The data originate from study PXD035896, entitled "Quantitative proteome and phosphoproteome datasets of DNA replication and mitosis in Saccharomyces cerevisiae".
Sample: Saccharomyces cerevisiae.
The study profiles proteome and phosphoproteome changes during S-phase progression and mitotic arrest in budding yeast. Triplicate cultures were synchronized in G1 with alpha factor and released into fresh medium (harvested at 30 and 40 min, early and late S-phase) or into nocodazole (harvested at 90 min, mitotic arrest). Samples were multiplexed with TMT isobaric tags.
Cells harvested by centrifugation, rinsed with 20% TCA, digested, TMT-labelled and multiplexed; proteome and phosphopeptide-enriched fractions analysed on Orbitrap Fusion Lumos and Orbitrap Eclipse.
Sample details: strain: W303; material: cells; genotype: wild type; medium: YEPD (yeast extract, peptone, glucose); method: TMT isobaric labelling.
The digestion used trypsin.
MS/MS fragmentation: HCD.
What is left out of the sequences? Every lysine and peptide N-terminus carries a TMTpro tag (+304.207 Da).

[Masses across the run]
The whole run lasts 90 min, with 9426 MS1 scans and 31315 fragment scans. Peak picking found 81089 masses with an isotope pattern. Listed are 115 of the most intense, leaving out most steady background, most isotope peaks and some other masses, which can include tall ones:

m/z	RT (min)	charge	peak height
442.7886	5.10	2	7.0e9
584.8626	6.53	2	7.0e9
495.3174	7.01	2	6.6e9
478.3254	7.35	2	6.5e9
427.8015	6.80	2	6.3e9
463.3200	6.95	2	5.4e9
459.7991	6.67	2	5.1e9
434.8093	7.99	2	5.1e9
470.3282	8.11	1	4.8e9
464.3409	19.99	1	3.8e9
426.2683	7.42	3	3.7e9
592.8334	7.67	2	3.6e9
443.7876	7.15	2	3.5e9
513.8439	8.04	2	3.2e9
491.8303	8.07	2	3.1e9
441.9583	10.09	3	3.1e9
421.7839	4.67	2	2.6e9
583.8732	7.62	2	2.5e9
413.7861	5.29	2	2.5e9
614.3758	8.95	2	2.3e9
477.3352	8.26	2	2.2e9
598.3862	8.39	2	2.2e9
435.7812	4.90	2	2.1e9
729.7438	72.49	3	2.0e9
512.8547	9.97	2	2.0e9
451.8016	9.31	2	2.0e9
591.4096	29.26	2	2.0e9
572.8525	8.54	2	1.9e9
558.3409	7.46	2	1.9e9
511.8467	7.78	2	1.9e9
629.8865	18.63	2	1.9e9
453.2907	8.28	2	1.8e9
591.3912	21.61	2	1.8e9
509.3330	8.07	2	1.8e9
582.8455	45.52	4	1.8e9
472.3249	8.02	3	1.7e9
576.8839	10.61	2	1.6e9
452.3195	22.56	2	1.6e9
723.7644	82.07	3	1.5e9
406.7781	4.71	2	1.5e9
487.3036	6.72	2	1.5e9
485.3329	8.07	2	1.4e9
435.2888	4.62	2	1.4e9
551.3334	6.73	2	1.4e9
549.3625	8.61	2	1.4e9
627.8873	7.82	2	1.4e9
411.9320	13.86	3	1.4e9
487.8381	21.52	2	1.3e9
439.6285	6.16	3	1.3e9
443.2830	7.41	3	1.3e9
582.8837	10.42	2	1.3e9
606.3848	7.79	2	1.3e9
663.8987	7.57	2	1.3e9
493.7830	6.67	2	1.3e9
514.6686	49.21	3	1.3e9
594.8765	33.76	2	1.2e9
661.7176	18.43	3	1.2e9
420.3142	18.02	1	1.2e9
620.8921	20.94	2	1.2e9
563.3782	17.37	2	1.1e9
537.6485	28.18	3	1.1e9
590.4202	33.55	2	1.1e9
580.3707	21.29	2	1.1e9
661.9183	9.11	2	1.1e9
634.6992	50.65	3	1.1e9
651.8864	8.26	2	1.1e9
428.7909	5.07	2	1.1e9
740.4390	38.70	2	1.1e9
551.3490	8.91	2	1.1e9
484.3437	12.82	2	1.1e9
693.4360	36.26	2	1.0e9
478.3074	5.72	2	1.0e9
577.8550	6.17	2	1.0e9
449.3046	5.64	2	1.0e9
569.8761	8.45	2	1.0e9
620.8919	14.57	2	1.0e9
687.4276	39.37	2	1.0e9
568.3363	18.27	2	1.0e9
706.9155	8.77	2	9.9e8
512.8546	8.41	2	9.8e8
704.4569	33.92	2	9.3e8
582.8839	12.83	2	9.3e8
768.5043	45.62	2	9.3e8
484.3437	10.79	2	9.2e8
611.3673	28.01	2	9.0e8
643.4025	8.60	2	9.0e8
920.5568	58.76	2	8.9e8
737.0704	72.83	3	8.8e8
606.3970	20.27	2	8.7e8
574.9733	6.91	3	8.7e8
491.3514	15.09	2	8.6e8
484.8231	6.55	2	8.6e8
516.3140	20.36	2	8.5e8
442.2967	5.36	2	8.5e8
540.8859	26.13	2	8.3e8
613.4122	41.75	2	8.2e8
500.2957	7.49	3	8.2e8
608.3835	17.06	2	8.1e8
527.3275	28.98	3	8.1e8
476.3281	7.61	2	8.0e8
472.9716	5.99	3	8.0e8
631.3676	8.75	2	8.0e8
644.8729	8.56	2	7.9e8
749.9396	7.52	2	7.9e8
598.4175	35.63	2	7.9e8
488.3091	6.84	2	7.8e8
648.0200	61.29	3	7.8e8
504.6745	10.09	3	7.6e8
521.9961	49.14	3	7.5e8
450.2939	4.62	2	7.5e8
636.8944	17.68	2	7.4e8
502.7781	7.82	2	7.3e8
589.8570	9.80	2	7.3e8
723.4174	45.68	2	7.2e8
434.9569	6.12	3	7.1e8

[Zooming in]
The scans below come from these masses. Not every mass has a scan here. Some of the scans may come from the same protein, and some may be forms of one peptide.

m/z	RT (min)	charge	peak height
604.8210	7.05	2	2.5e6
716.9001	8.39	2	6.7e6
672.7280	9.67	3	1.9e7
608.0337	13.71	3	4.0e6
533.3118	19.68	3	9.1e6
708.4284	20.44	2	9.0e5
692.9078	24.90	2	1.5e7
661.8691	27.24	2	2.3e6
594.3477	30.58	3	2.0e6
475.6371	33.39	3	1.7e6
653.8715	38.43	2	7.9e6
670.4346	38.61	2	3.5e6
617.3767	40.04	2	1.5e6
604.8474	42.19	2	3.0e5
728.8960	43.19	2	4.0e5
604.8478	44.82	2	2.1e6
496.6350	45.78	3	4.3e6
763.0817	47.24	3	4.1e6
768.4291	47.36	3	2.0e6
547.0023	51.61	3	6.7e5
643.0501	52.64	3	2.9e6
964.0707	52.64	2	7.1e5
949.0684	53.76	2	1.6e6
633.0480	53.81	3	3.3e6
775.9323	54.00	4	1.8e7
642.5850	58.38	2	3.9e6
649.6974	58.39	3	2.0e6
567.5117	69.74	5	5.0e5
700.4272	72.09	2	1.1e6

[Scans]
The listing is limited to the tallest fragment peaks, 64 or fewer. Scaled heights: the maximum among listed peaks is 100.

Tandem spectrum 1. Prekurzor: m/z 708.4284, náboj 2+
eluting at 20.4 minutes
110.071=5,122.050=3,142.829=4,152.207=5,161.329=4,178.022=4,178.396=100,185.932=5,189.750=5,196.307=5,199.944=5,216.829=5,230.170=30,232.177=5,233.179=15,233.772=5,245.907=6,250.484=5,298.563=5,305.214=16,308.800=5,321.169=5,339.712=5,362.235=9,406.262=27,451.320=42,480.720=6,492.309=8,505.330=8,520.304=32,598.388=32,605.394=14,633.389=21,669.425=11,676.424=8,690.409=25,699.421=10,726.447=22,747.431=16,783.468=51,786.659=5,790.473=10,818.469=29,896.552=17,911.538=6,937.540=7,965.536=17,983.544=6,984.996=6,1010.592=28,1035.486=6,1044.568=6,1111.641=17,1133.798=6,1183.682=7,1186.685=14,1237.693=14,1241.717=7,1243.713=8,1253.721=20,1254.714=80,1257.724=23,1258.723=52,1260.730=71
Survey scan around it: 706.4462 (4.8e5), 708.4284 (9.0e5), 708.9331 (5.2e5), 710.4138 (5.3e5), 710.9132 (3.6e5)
Ions assigned:
451.320 → y(1)
598.388 → y(2)
669.425 → y(3)
726.447 → y(4)
783.468 → y(5)
896.552 → y(6)
1010.592 → y(7)
406.262 → b(1)
520.304 → b(2)
633.389 → b(3)
690.409 → b(4)
747.431 → b(5)
818.469 → b(6)
965.536 → b(7)
492.309 → a(2)
605.394 → a(3)
790.473 → a(6)
937.540 → a(7)
699.421 → p-H2O²⁺
305.214 → cleaved tag
Hits:
- TNLGGAFK, probability 99%
Source protein: Eukaryotic translation initiation factor 3 subunit J (HCR1, Q05775)

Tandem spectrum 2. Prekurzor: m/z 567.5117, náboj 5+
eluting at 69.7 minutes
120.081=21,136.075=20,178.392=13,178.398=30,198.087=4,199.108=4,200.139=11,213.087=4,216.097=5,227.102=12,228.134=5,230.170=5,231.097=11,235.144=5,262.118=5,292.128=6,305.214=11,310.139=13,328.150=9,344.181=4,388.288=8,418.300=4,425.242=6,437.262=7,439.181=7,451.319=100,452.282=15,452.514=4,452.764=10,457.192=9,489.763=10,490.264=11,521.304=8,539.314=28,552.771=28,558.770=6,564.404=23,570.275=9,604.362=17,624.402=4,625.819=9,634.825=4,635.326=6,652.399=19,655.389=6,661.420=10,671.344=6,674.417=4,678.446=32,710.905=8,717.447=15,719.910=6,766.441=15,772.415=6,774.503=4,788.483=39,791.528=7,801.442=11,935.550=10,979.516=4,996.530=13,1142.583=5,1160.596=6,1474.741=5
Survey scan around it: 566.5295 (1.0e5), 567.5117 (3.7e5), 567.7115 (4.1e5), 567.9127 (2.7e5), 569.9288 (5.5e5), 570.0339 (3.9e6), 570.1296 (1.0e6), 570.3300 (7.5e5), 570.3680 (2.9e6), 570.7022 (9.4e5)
Ions assigned: nothing assigned
Hits: unassigned

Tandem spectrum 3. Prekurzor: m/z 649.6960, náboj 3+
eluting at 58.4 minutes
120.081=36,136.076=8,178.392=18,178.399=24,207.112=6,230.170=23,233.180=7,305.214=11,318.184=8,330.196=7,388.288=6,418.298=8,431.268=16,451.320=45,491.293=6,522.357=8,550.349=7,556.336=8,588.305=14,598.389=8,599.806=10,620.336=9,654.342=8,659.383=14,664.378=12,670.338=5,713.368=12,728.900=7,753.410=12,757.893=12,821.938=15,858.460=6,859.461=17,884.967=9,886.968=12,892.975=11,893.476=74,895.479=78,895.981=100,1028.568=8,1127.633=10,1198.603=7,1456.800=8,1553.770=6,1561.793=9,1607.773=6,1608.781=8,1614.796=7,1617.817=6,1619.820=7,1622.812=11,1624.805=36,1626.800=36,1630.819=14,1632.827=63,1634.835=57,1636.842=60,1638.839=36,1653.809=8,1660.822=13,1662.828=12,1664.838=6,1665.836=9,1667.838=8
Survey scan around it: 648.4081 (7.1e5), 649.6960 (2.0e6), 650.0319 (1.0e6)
Ions assigned:
451.320 → y(1)
522.357 → y(2)
1028.568 → y(6)
1127.633 → y(7)
664.378 → y(9)²⁺
1456.800 → y(10)
728.900 → y(10)²⁺
491.293 → b(1)
620.336 → b(2)
1198.603 → b(7)
305.214 → cleaved tag
Hits:
- WESIVQEVQAK with a sodium ion in place of a proton (+21.982 Da); the site is not settled, probability 40%
- anything else, probability 60%
Source protein: Lysophospholipase 2 (PLB2, Q03674), if the peptide is right

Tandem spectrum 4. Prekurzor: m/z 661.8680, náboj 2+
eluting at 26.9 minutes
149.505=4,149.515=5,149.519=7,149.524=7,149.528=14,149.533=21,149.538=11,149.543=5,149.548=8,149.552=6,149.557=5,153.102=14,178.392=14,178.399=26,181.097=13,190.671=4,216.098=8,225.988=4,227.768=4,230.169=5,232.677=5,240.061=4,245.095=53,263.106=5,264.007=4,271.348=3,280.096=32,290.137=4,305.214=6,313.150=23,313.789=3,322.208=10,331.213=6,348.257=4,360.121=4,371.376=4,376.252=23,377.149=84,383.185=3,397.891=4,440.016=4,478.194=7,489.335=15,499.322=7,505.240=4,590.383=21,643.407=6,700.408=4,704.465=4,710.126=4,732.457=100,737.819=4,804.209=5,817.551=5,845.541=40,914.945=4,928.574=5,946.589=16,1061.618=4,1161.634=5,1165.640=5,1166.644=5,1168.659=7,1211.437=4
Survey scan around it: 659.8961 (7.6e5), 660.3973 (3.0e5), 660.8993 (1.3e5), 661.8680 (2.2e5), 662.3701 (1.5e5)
Ions assigned:
280.096 → y(2)
377.149 → y(3)
478.194 → y(4)
376.252 → b(1)
489.335 → b(2)
590.383 → b(3)
732.457 → b(5)
845.541 → b(6)
946.589 → b(7)
216.098 → y(2)-CH4SO
313.150 → y(3)-CH4SO
360.121 → y(3)-NH3
643.407 → b(4)-H2O
928.574 → b(7)-H2O
348.257 → a(1)
704.465 → a(5)
817.551 → a(6)
245.095 → int PM[Oxidation]
305.214 → cleaved tag
Hits:
- ALTAAITPM[Oxidation]N, probability 99%
Source protein: Eukaryotic translation initiation factor 3 subunit J (HCR1, Q05775)

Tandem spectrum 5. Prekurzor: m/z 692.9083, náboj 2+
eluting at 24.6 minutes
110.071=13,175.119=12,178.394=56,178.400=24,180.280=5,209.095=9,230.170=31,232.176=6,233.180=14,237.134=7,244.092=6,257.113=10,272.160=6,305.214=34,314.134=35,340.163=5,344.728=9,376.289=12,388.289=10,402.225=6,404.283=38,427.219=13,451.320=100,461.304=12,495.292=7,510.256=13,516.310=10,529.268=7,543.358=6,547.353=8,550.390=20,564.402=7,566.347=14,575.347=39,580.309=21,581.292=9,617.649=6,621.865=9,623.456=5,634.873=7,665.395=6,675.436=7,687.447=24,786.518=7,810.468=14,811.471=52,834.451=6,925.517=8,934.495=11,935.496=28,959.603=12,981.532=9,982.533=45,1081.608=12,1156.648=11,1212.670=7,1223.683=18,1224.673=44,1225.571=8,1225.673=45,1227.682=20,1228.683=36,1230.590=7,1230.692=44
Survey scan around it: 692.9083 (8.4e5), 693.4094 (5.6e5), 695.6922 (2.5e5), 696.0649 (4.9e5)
Ions assigned:
451.320 → y(1)
566.347 → y(2)
810.468 → y(4)
981.532 → y(6)
404.283 → b(1)
461.304 → b(2)
575.347 → b(3)
934.495 → b(6)
376.289 → a(1)
547.353 → a(3)
305.214 → cleaved tag
Hits:
- VGNPFDK, probability 90%
Source protein: Magnesium-activated aldehyde dehydrogenase, cytosolic (ALD6, P54115)

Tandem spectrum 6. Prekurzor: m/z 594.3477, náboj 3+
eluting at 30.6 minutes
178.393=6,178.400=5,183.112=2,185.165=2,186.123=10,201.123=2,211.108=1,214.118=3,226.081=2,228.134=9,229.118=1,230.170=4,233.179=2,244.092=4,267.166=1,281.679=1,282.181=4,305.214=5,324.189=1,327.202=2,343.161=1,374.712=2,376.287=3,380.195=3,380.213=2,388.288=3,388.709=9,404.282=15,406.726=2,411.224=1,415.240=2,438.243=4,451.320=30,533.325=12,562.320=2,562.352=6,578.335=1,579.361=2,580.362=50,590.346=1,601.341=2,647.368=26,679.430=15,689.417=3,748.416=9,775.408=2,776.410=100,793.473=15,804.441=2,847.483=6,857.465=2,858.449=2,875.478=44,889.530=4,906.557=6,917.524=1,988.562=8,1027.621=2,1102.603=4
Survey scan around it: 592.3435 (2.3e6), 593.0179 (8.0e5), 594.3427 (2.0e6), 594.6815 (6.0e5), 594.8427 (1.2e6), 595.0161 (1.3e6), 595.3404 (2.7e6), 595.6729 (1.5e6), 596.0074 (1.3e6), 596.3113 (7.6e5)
Ions assigned:
451.320 → y(1)
580.362 → y(2)
679.430 → y(3)
793.473 → y(4)
906.557 → y(5)
404.282 → b(1)
533.325 → b(2)
647.368 → b(3)
776.410 → b(4)
875.478 → b(5)
988.562 → b(6)
1102.603 → b(7)
562.352 → y(2)-H2O
281.679 → y(2)-H2O²⁺
889.530 → y(5)-NH3
857.465 → b(5)-H2O
858.449 → b(5)-NH3
376.287 → a(1)
748.416 → a(4)
847.483 → a(5)
186.123 → int NV-CO
201.123 → int EV-CO
211.108 → int EV-H2O
214.118 → int NV
226.081 → int EN-H2O
228.134 → int LN
229.118 → int EV
244.092 → int EN
327.202 → int VLN
343.161 → int NEV
305.214 → cleaved tag
Hits:
- VENEVLNVEK, probability 99%
Source protein: Large ribosomal subunit protein uL10m (MRPL11, P36521)

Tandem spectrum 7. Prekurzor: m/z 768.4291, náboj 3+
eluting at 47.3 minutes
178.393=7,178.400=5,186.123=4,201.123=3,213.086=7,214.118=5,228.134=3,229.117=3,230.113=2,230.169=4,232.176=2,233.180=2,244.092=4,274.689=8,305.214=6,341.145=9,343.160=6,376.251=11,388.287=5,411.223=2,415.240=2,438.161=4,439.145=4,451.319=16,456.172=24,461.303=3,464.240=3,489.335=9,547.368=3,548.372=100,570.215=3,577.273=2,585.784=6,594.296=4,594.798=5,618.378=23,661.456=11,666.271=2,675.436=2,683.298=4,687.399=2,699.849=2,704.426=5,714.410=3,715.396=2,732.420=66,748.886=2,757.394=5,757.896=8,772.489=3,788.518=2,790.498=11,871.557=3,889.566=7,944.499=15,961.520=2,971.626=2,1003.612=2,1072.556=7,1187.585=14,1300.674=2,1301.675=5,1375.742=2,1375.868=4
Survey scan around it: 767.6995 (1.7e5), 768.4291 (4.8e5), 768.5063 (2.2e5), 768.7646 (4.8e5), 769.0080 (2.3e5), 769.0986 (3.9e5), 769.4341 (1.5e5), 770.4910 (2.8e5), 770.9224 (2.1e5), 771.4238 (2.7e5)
Ions assigned:
451.319 → y(1)
548.372 → y(2)
274.689 → y(2)²⁺
661.456 → y(3)
790.498 → y(4)
889.566 → y(5)
1003.612 → y(6)
376.251 → b(1)
489.335 → b(2)
618.378 → b(3)
732.420 → b(4)
944.499 → b(6)
1072.556 → b(7)
1187.585 → b(8)
1300.674 → b(9)
772.489 → y(4)-H2O
871.557 → y(5)-H2O
714.410 → b(4)-H2O
715.396 → b(4)-NH3
704.426 → a(4)
186.123 → int NV-CO
201.123 → int DL-CO
213.086 → int PD
214.118 → int NV
228.134 → int LN
229.117 → int DL
244.092 → int EN
341.145 → int ENP
343.160 → int DLN
456.172 → int ENPD
683.298 → int PDQDLN
305.214 → cleaved tag
Hits:
- ALENPDQDLNVELPK, probability 99%
Source protein: H/ACA ribonucleoprotein complex non-core subunit NAF1 (NAF1, P53919)

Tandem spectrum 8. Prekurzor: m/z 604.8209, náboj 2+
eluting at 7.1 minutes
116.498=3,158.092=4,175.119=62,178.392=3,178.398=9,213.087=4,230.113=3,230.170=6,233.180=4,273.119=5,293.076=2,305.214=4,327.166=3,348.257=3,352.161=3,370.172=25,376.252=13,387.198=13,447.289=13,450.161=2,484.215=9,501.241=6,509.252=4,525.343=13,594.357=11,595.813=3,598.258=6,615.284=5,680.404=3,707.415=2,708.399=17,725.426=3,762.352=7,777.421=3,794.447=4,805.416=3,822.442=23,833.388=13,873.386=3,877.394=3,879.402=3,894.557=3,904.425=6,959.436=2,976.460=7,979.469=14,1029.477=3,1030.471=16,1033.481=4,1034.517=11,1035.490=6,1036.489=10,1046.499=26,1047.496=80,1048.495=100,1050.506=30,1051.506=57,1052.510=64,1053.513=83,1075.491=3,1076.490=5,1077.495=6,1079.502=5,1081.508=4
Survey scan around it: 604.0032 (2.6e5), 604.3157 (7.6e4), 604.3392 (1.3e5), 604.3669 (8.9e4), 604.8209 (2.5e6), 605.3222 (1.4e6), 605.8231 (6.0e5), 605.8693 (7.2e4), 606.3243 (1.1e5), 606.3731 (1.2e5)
Ions assigned:
175.119 → y(1)
387.198 → y(3)
501.241 → y(4)
615.284 → y(5)
762.352 → y(6)
833.388 → y(7)
376.252 → b(1)
447.289 → b(2)
594.357 → b(3)
708.399 → b(4)
822.442 → b(5)
1034.517 → b(7)
158.092 → y(1)-NH3
273.119 → y(2)-NH3
370.172 → y(3)-NH3
484.215 → y(4)-NH3
598.258 → y(5)-NH3
805.416 → b(5)-NH3
348.257 → a(1)
680.404 → a(4)
794.447 → a(5)
595.813 → p-H2O²⁺
305.214 → cleaved tag
Hits:
- AAFNNPDR, probability 99%
Source protein: UV excision repair protein RAD23 (RAD23, P32628)

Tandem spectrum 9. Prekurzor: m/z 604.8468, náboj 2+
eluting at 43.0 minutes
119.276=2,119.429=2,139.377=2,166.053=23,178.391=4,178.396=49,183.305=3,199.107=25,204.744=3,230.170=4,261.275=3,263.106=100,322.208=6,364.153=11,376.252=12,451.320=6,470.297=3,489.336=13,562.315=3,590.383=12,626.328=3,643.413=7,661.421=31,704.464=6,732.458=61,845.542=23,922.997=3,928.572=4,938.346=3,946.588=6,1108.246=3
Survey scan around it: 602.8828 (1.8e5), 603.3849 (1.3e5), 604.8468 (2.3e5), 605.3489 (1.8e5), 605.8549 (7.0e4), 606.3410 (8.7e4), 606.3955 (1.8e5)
Against scan 4, this peptide measures about 114.04 Da lighter. Shared peaks include scan 4's b(1), b(2), b(3), b(5), b(6) and b(7). Shifted by that mass: that scan's y(2) to 166.053 (y(1) here), y(3) to 263.106 (y(2) here), y(4) to 364.153 (y(3) here).
Ions assigned:
166.053 → y(1)
263.106 → y(2)
364.153 → y(3)
376.252 → b(1)
489.336 → b(2)
590.383 → b(3)
661.421 → b(4)
732.458 → b(5)
845.542 → b(6)
946.588 → b(7)
199.107 → y(2)-CH4SO
643.413 → b(4)-H2O
928.572 → b(7)-H2O
704.464 → a(5)
Hits:
- ALTAAITPM[Oxidation], probability 99%
Source protein: Eukaryotic translation initiation factor 3 subunit J (HCR1, Q05775)

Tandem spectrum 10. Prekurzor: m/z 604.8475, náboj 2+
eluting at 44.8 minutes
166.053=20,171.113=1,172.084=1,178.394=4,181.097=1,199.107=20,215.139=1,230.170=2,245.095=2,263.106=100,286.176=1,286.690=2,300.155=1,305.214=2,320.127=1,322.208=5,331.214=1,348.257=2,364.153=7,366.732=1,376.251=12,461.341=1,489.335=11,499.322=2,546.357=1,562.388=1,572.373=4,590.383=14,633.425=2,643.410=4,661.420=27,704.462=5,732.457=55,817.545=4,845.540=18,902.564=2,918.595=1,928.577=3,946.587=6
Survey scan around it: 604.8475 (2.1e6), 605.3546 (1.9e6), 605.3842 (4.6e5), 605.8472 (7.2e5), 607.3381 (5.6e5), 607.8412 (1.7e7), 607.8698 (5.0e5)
The same precursor as scan 9, but 2 min later. The peaks in common include scan 9's b(3), b(4), b(5), b(6), b(7), y(1), y(2) and y(3).
Ions assigned:
166.053 → y(1)
263.106 → y(2)
364.153 → y(3)
376.251 → b(1)
489.335 → b(2)
590.383 → b(3)
661.420 → b(4)
732.457 → b(5)
845.540 → b(6)
946.587 → b(7)
199.107 → y(2)-CH4SO
245.095 → y(2)-H2O
300.155 → y(3)-CH4SO
572.373 → b(3)-H2O
643.410 → b(4)-H2O
928.577 → b(7)-H2O
348.257 → a(1)
461.341 → a(2)
562.388 → a(3)
633.425 → a(4)
704.462 → a(5)
817.545 → a(6)
918.595 → a(7)
215.139 → int LT
286.176 → int LTA
305.214 → cleaved tag
Hits:
- ALTAAITPM[Oxidation], probability 99%
Source protein: Eukaryotic translation initiation factor 3 subunit J (HCR1, Q05775)

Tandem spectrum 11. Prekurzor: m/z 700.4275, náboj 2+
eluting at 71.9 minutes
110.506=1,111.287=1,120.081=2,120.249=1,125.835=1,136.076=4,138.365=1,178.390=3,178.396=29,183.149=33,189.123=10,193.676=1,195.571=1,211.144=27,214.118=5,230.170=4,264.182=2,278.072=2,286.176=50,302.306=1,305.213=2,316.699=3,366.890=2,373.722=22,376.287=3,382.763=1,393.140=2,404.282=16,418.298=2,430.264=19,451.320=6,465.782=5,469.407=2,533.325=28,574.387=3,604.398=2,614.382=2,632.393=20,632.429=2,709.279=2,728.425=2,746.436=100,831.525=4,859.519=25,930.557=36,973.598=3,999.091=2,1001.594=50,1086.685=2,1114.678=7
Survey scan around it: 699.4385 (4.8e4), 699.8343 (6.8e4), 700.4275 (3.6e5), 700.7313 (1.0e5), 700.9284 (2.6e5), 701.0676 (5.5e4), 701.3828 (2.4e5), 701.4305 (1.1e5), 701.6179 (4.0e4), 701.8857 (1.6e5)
Ions assigned:
189.123 → y(2)
286.176 → y(3)
404.282 → b(1)
533.325 → b(2)
632.393 → b(3)
746.436 → b(4)
859.519 → b(5)
930.557 → b(6)
1001.594 → b(7)
1114.678 → b(8)
614.382 → b(3)-H2O
728.425 → b(4)-H2O
376.287 → a(1)
604.398 → a(3)
831.525 → a(5)
973.598 → a(7)
1086.685 → a(8)
183.149 → int IP-CO
211.144 → int IP
214.118 → int VN
305.213 → cleaved tag
Hits:
- VEVNLAAIPLG, probability 99%
Source protein: Cytochrome b-c1 complex subunit Rieske, mitochondrial (RIP1, P08067)

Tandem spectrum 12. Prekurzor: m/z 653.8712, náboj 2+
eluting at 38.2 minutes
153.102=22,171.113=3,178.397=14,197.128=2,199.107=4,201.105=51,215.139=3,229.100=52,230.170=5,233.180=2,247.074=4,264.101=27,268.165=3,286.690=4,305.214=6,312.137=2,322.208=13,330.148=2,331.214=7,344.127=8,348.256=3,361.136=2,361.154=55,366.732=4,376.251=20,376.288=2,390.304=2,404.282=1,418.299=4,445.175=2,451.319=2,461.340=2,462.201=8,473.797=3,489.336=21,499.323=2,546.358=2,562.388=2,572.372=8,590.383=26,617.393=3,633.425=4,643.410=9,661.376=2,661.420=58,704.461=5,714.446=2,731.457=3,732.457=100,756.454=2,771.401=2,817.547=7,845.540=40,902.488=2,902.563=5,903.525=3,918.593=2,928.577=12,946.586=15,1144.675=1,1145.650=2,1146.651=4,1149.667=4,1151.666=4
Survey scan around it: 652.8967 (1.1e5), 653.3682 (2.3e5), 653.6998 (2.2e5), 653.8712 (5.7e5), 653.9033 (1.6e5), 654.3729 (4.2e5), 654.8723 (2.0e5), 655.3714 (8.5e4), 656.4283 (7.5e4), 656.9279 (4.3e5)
Against scan 4, this peptide measures about 15.99 Da lighter. The peaks in common include scan 4's b(1), b(2), b(3), b(5), b(6) and b(7). Moved by the same mass: that scan's y(2) to 264.101, y(3) to 361.154, y(4) to 462.201.
Ions assigned:
264.101 → y(2)
361.154 → y(3)
462.201 → y(4)
376.251 → b(1)
489.336 → b(2)
590.383 → b(3)
661.420 → b(4)
732.457 → b(5)
845.540 → b(6)
946.586 → b(7)
247.074 → y(2)-NH3
344.127 → y(3)-NH3
445.175 → y(4)-NH3
572.372 → b(3)-H2O
643.410 → b(4)-H2O
714.446 → b(5)-H2O
928.577 → b(7)-H2O
348.256 → a(1)
461.340 → a(2)
562.388 → a(3)
633.425 → a(4)
704.461 → a(5)
817.547 → a(6)
918.593 → a(7)
171.113 → int TP-CO
197.128 → int LT-H2O
199.107 → int TP
201.105 → int PM-CO
215.139 → int LT
229.100 → int PM
312.137 → int TPM-H2O
330.148 → int TPM
305.214 → cleaved tag
Hits:
- ALTAAITPMN, probability 99%
Source protein: Eukaryotic translation initiation factor 3 subunit J (HCR1, Q05775)

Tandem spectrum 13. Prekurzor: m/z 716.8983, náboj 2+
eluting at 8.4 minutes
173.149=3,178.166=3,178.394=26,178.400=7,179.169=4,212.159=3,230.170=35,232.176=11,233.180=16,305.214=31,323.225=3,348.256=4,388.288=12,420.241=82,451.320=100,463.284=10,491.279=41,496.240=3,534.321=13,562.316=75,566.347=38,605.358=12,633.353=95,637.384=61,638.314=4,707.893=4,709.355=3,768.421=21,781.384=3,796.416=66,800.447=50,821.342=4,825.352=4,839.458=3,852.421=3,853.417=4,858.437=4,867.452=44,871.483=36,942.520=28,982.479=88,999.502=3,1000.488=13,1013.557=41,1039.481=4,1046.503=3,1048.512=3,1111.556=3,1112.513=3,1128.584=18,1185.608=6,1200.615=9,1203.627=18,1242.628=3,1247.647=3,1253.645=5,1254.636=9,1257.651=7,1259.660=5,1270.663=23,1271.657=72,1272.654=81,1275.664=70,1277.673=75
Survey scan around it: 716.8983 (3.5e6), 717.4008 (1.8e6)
Ions assigned:
451.320 → y(1)
566.347 → y(2)
637.384 → y(3)
800.447 → y(4)
871.483 → y(5)
942.520 → y(6)
1013.557 → y(7)
420.241 → b(1)
491.279 → b(2)
562.316 → b(3)
633.353 → b(4)
796.416 → b(5)
867.452 → b(6)
982.479 → b(7)
463.284 → a(2)
534.321 → a(3)
605.358 → a(4)
768.421 → a(5)
839.458 → a(6)
707.893 → p-H2O²⁺
305.214 → cleaved tag
Hits:
- DAAAYADK, probability 99%
Source protein: Magnesium-activated aldehyde dehydrogenase, cytosolic (ALD6, P54115)

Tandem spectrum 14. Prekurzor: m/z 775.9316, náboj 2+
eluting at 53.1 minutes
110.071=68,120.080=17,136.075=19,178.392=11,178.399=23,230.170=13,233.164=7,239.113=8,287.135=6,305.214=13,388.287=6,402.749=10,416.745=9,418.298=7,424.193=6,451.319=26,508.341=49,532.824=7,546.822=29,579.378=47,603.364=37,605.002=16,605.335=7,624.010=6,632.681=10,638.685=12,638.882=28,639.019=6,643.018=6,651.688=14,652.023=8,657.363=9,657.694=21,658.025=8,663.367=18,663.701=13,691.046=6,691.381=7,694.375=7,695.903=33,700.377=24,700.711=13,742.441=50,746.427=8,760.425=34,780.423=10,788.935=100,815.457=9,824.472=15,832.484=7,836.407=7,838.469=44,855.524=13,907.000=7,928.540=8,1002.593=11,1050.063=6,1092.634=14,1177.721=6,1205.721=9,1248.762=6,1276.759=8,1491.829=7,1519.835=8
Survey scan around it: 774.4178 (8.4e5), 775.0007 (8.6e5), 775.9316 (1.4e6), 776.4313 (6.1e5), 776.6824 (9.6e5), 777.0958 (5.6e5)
Ions assigned: nothing assigned
Hits: no reliable match

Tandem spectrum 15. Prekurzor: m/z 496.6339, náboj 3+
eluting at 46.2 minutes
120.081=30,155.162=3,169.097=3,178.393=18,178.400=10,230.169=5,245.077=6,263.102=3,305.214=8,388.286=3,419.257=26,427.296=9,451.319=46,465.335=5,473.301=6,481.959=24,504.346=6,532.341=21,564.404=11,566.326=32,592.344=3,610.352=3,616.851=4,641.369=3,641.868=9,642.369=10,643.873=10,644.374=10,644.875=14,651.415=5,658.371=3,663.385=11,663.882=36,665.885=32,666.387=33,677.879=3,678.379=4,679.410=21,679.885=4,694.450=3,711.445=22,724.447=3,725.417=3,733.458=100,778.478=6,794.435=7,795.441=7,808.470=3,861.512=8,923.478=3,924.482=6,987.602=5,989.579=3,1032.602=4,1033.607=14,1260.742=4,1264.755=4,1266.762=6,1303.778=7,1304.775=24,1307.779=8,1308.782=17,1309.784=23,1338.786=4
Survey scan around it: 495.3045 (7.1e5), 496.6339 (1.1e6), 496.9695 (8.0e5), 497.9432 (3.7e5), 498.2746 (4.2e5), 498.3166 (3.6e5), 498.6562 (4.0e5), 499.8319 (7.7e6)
Ions assigned:
451.319 → y(1)
564.404 → y(2)
808.470 → y(4)
419.257 → b(1)
532.341 → b(2)
679.410 → b(3)
794.435 → b(4)
923.478 → b(5)
504.346 → a(2)
651.415 → a(3)
120.081 → F immonium
305.214 → cleaved tag
795.441 → b(4) isotope
924.482 → b(5) isotope
Hits:
- NLFDELK isolated at M+1, probability 90%
Source protein: H/ACA ribonucleoprotein complex non-core subunit NAF1 (NAF1, P53919)

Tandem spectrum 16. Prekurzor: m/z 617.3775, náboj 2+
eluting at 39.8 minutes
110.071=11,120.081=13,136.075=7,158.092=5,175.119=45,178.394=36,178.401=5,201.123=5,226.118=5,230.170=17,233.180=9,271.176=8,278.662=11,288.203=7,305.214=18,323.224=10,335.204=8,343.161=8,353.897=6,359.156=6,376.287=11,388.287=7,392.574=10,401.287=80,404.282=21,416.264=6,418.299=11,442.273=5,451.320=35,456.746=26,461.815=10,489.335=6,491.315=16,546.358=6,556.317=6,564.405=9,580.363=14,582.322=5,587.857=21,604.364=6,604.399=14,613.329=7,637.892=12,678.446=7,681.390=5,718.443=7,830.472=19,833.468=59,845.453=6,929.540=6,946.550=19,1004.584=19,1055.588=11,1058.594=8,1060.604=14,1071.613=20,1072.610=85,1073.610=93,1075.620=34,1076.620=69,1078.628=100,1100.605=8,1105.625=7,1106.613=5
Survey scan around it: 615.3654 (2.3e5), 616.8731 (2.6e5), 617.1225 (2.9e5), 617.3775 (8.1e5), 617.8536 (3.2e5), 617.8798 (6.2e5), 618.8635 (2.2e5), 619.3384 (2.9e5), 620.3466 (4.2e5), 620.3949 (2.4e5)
Ions assigned:
175.119 → y(1)
288.203 → y(2)
401.287 → y(3)
830.472 → y(7)
404.282 → b(1)
491.315 → b(2)
604.399 → b(3)
718.443 → b(4)
833.468 → b(5)
946.550 → b(6)
158.092 → y(1)-NH3
271.176 → y(2)-NH3
613.329 → y(5)-NH3
376.287 → a(1)
343.161 → int IND
305.214 → cleaved tag
Hits:
- VSINDLIR, probability 99%
Source protein: Fumarate reductase 2 (OSM1, P21375)

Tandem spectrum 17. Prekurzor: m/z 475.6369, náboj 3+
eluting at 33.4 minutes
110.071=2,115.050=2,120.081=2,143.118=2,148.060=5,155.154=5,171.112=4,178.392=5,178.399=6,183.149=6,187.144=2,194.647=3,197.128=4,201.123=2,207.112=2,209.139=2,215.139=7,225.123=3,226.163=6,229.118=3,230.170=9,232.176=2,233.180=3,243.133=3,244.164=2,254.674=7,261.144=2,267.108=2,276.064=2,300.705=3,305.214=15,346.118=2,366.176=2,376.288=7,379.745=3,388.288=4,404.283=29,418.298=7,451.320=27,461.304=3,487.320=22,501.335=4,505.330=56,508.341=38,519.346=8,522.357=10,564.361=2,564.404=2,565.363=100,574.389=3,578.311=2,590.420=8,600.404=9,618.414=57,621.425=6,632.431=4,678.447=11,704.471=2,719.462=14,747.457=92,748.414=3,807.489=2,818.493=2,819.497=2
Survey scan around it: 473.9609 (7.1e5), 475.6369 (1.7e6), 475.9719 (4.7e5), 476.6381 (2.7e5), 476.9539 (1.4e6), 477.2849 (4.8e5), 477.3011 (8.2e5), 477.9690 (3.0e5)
Ions assigned:
451.320 → y(1)
226.163 → y(1)²⁺
508.341 → y(2)
254.674 → y(2)²⁺
565.363 → y(3)
678.447 → y(4)
807.489 → y(5)
404.283 → b(1)
505.330 → b(2)
618.414 → b(3)
747.457 → b(4)
487.320 → b(2)-H2O
600.404 → b(3)-H2O
376.288 → a(1)
590.420 → a(3)
719.462 → a(4)
115.050 → int GG
143.118 → int LG-CO
171.112 → int LG
187.144 → int TL-CO
197.128 → int TL-H2O
215.139 → int TL
225.123 → int LE-H2O
243.133 → int LE
305.214 → cleaved tag
Hits:
- VTLELGGK, probability 99%
Source protein: Potassium-activated aldehyde dehydrogenase, mitochondrial (ALD4, P46367) (or a close relative)

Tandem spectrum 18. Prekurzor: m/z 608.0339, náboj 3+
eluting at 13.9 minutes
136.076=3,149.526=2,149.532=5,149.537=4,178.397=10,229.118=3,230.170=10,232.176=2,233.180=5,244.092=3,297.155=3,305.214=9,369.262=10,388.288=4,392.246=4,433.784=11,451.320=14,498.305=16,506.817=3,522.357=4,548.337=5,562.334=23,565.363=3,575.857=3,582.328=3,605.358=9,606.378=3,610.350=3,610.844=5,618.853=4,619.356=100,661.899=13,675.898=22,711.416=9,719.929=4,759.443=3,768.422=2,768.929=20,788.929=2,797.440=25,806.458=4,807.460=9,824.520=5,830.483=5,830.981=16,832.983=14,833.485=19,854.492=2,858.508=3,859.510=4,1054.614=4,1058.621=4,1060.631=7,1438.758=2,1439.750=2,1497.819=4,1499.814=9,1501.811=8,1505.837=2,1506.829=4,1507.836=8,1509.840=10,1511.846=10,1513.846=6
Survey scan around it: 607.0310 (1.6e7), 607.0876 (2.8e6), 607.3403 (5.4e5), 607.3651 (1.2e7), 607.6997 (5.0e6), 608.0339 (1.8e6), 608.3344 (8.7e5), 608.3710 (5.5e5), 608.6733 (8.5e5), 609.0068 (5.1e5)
Ions assigned: nothing assigned
Hits: unidentified

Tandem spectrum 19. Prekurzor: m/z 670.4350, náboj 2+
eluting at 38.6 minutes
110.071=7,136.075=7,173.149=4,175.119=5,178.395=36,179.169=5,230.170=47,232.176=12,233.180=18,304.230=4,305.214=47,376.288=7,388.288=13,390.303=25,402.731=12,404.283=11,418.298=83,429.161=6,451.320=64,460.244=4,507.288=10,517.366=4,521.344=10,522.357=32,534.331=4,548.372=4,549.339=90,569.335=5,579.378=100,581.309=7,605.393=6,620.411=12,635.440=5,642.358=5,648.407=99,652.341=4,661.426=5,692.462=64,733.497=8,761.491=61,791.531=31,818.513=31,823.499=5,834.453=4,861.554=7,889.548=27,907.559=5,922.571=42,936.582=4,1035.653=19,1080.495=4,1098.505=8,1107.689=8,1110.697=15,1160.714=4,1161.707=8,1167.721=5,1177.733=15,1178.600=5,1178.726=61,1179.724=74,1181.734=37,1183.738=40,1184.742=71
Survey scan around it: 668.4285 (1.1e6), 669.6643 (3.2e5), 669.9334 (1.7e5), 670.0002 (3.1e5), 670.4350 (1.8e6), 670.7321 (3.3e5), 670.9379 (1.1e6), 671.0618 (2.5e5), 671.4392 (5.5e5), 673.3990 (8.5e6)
Ions assigned:
451.320 → y(1)
522.357 → y(2)
579.378 → y(3)
692.462 → y(4)
791.531 → y(5)
922.571 → y(6)
418.298 → b(1)
549.339 → b(2)
648.407 → b(3)
761.491 → b(4)
818.513 → b(5)
889.548 → b(6)
390.303 → a(1)
521.344 → a(2)
620.411 → a(3)
733.497 → a(4)
861.554 → a(6)
661.426 → p-H2O²⁺
305.214 → cleaved tag
Hits:
- LMVIGAK, probability 99%
Source protein: Large ribosomal subunit protein uL10m (MRPL11, P36521)

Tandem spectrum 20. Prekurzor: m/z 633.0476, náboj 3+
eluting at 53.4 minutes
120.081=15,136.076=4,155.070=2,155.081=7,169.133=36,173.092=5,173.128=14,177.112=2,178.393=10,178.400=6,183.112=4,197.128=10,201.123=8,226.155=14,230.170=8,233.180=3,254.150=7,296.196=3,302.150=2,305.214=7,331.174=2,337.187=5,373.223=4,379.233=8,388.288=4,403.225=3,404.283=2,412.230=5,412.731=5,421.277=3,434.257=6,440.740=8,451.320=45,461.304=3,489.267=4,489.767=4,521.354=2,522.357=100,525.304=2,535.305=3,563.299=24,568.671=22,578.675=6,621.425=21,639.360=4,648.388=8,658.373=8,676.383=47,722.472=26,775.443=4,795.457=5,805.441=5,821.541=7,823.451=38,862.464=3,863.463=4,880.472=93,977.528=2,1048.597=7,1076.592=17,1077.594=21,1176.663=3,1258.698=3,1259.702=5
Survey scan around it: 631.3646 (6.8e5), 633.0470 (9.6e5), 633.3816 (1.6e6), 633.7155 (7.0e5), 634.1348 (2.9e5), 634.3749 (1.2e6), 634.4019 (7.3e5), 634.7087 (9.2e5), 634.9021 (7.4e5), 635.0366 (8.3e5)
Ions assigned:
451.320 → y(1)
522.357 → y(2)
621.425 → y(3)
722.472 → y(4)
821.541 → y(5)
434.257 → b(1)
563.299 → b(2)
676.383 → b(3)
823.451 → b(4)
880.472 → b(5)
977.528 → b(6)
1076.592 → b(7)
658.373 → b(3)-H2O
805.441 → b(4)-H2O
862.464 → b(5)-H2O
1258.698 → b(9)-H2O
535.305 → a(2)
648.388 → a(3)
795.457 → a(4)
1048.597 → a(7)
155.081 → int GP
169.133 → int PV-CO
173.128 → int VT-CO
183.112 → int VT-H2O
197.128 → int PV
201.123 → int VT
254.150 → int GPV
296.196 → int PVV
302.150 → int FGP
120.081 → F immonium
305.214 → cleaved tag
1077.594 → b(7) isotope
Hits:
- EEIFGPVVTVAK, probability 99%
Source protein: Magnesium-activated aldehyde dehydrogenase, cytosolic (ALD6, P54115)

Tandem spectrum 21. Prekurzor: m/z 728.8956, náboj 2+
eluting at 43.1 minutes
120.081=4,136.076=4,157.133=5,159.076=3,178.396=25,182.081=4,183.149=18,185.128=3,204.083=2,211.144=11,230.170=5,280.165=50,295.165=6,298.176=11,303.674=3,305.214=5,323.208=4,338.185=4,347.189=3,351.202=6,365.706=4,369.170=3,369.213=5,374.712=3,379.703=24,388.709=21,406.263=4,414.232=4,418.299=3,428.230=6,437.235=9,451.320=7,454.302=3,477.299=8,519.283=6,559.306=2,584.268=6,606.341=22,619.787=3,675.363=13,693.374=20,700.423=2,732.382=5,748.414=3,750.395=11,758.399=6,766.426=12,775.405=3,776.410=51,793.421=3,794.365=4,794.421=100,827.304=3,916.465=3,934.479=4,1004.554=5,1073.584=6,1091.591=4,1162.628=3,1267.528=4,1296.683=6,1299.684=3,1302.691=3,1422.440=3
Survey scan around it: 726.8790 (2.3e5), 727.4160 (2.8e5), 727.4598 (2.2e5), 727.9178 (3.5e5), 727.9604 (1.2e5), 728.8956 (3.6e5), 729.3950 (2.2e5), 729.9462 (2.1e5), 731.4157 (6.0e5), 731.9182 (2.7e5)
Ions assigned:
182.081 → y(1)
295.165 → y(2)
406.263 → b(1)
477.299 → b(2)
606.341 → b(3)
693.374 → b(4)
794.421 → b(5)
1004.554 → b(7)
1091.591 → b(8)
1162.628 → b(9)
675.363 → b(4)-H2O
776.410 → b(5)-H2O
1073.584 → b(8)-H2O
766.426 → a(5)
157.133 → int AL-CO
159.076 → int SA
183.149 → int PL-CO
185.128 → int AL
211.144 → int PL
280.165 → int PLS-H2O
298.176 → int PLS
369.213 → int PLSA
136.076 → Y immonium
305.214 → cleaved tag
Hits:
- TAESTPLSALY, probability 99%
Source protein: Potassium-activated aldehyde dehydrogenase, mitochondrial (ALD4, P46367)

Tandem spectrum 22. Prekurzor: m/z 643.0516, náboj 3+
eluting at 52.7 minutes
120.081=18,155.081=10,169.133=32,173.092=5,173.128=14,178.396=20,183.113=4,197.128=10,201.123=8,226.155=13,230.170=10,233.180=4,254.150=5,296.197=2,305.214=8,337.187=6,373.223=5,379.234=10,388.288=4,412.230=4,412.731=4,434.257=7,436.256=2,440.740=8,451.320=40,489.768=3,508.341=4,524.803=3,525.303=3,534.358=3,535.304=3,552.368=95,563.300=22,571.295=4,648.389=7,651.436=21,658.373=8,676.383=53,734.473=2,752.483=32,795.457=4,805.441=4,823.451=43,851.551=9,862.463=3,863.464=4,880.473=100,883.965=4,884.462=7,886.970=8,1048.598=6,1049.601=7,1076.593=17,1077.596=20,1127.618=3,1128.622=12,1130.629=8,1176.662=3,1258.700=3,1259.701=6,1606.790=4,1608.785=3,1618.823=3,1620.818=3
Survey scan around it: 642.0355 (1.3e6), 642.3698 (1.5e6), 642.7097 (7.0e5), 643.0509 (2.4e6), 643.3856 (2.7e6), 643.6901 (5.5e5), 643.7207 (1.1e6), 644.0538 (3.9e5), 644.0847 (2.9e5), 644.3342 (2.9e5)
Ions assigned:
451.320 → y(1)
552.368 → y(2)
651.436 → y(3)
752.483 → y(4)
851.551 → y(5)
434.257 → b(1)
563.300 → b(2)
676.383 → b(3)
823.451 → b(4)
880.473 → b(5)
1076.593 → b(7)
534.358 → y(2)-H2O
734.473 → y(4)-H2O
658.373 → b(3)-H2O
805.441 → b(4)-H2O
862.463 → b(5)-H2O
1258.700 → b(9)-H2O
535.304 → a(2)
648.389 → a(3)
795.457 → a(4)
1048.598 → a(7)
155.081 → int GP
169.133 → int PV-CO
173.128 → int VT-CO
183.113 → int VT-H2O
197.128 → int PV
201.123 → int VT
254.150 → int GPV
296.197 → int PVV
120.081 → F immonium
305.214 → cleaved tag
1049.601 → a(7) isotope
1077.596 → b(7) isotope
Hits:
- EEIFGPVVTVTK, probability 99%
Source protein: Potassium-activated aldehyde dehydrogenase, mitochondrial (ALD4, P46367)

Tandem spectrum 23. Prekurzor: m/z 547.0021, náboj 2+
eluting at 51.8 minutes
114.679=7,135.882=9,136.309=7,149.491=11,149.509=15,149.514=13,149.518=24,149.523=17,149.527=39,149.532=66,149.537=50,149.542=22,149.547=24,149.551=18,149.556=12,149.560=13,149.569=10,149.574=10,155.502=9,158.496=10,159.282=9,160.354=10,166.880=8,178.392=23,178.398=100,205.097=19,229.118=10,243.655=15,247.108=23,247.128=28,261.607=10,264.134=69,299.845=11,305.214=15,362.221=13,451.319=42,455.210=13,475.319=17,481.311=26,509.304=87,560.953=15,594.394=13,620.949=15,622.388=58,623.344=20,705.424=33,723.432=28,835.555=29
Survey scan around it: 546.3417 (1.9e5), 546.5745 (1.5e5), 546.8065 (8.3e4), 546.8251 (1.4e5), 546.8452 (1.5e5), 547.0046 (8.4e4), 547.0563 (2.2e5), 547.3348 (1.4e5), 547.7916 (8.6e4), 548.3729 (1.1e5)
Ions assigned: nothing assigned
Hits: no reliable match

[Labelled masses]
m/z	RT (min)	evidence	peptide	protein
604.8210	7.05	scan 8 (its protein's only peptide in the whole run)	AAFNNPDR	RAD23 (rests on one peptide)
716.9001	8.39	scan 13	DAAAYADK	ALD6
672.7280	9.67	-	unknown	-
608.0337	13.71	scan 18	unknown	-
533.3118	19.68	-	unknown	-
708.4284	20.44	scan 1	TNLGGAFK	HCR1
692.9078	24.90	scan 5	VGNPFDK	ALD6
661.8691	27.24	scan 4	ALTAAITPM[Oxidation]N	HCR1
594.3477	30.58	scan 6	VENEVLNVEK	MRPL11
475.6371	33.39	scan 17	VTLELGGK	ALD4 (or a close relative)
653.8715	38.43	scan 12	ALTAAITPMN	HCR1
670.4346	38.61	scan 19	LMVIGAK	MRPL11
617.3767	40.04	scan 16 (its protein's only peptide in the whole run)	VSINDLIR	OSM1 (rests on one peptide)
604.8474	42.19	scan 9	ALTAAITPM[Oxidation]	HCR1
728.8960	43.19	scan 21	TAESTPLSALY	ALD4
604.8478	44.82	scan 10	ALTAAITPM[Oxidation]	HCR1
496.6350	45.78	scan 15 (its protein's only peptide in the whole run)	NLFDELK isolated at M+1	NAF1 (rests on one peptide)
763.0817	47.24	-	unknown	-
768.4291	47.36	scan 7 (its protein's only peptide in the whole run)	ALENPDQDLNVELPK	NAF1 (rests on one peptide)
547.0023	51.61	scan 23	unknown	-
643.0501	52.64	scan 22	EEIFGPVVTVTK	ALD4
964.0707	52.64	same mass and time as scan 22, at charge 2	EEIFGPVVTVTK	ALD4
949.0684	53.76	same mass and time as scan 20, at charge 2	EEIFGPVVTVAK	ALD6
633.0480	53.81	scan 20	EEIFGPVVTVAK	ALD6
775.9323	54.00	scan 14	unknown	-
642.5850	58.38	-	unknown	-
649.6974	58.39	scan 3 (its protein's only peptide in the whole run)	WESIVQEVQAK with a sodium ion in place of a proton (+21.982 Da); the site is not settled (only a guess)	PLB2, if the peptide is right (rests on one peptide)
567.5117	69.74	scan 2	unknown	-
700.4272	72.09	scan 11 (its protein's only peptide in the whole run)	VEVNLAAIPLG	RIP1 (rests on one peptide)

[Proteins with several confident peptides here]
- Scans 1, 4, 9, 10 and 12: 3 peptides of Eukaryotic translation initiation factor 3 subunit J (HCR1, Q05775). These scans cover residues 156-165 and 237-244 of its 265 residues.
- Scans 5, 13 and 20: 3 peptides of Magnesium-activated aldehyde dehydrogenase, cytosolic (ALD6, P54115). These scans cover residues 135-142, 336-342 and 403-414 of its 500 residues.
- Scans 6 and 19: 2 peptides of Large ribosomal subunit protein uL10m (MRPL11, P36521). These scans cover residues 164-180 of its 249 residues.
- Scans 7 and 15: 2 peptides of H/ACA ribonucleoprotein complex non-core subunit NAF1 (NAF1, P53919). These scans cover residues 9-23 and 203-209 of its 492 residues.
- Scans 17, 21 and 22: 3 peptides of Potassium-activated aldehyde dehydrogenase, mitochondrial (ALD4, P46367). These scans cover residues 216-226, 287-294 and 420-431 of its 519 residues. 1 of the peptides could also come from a close relative.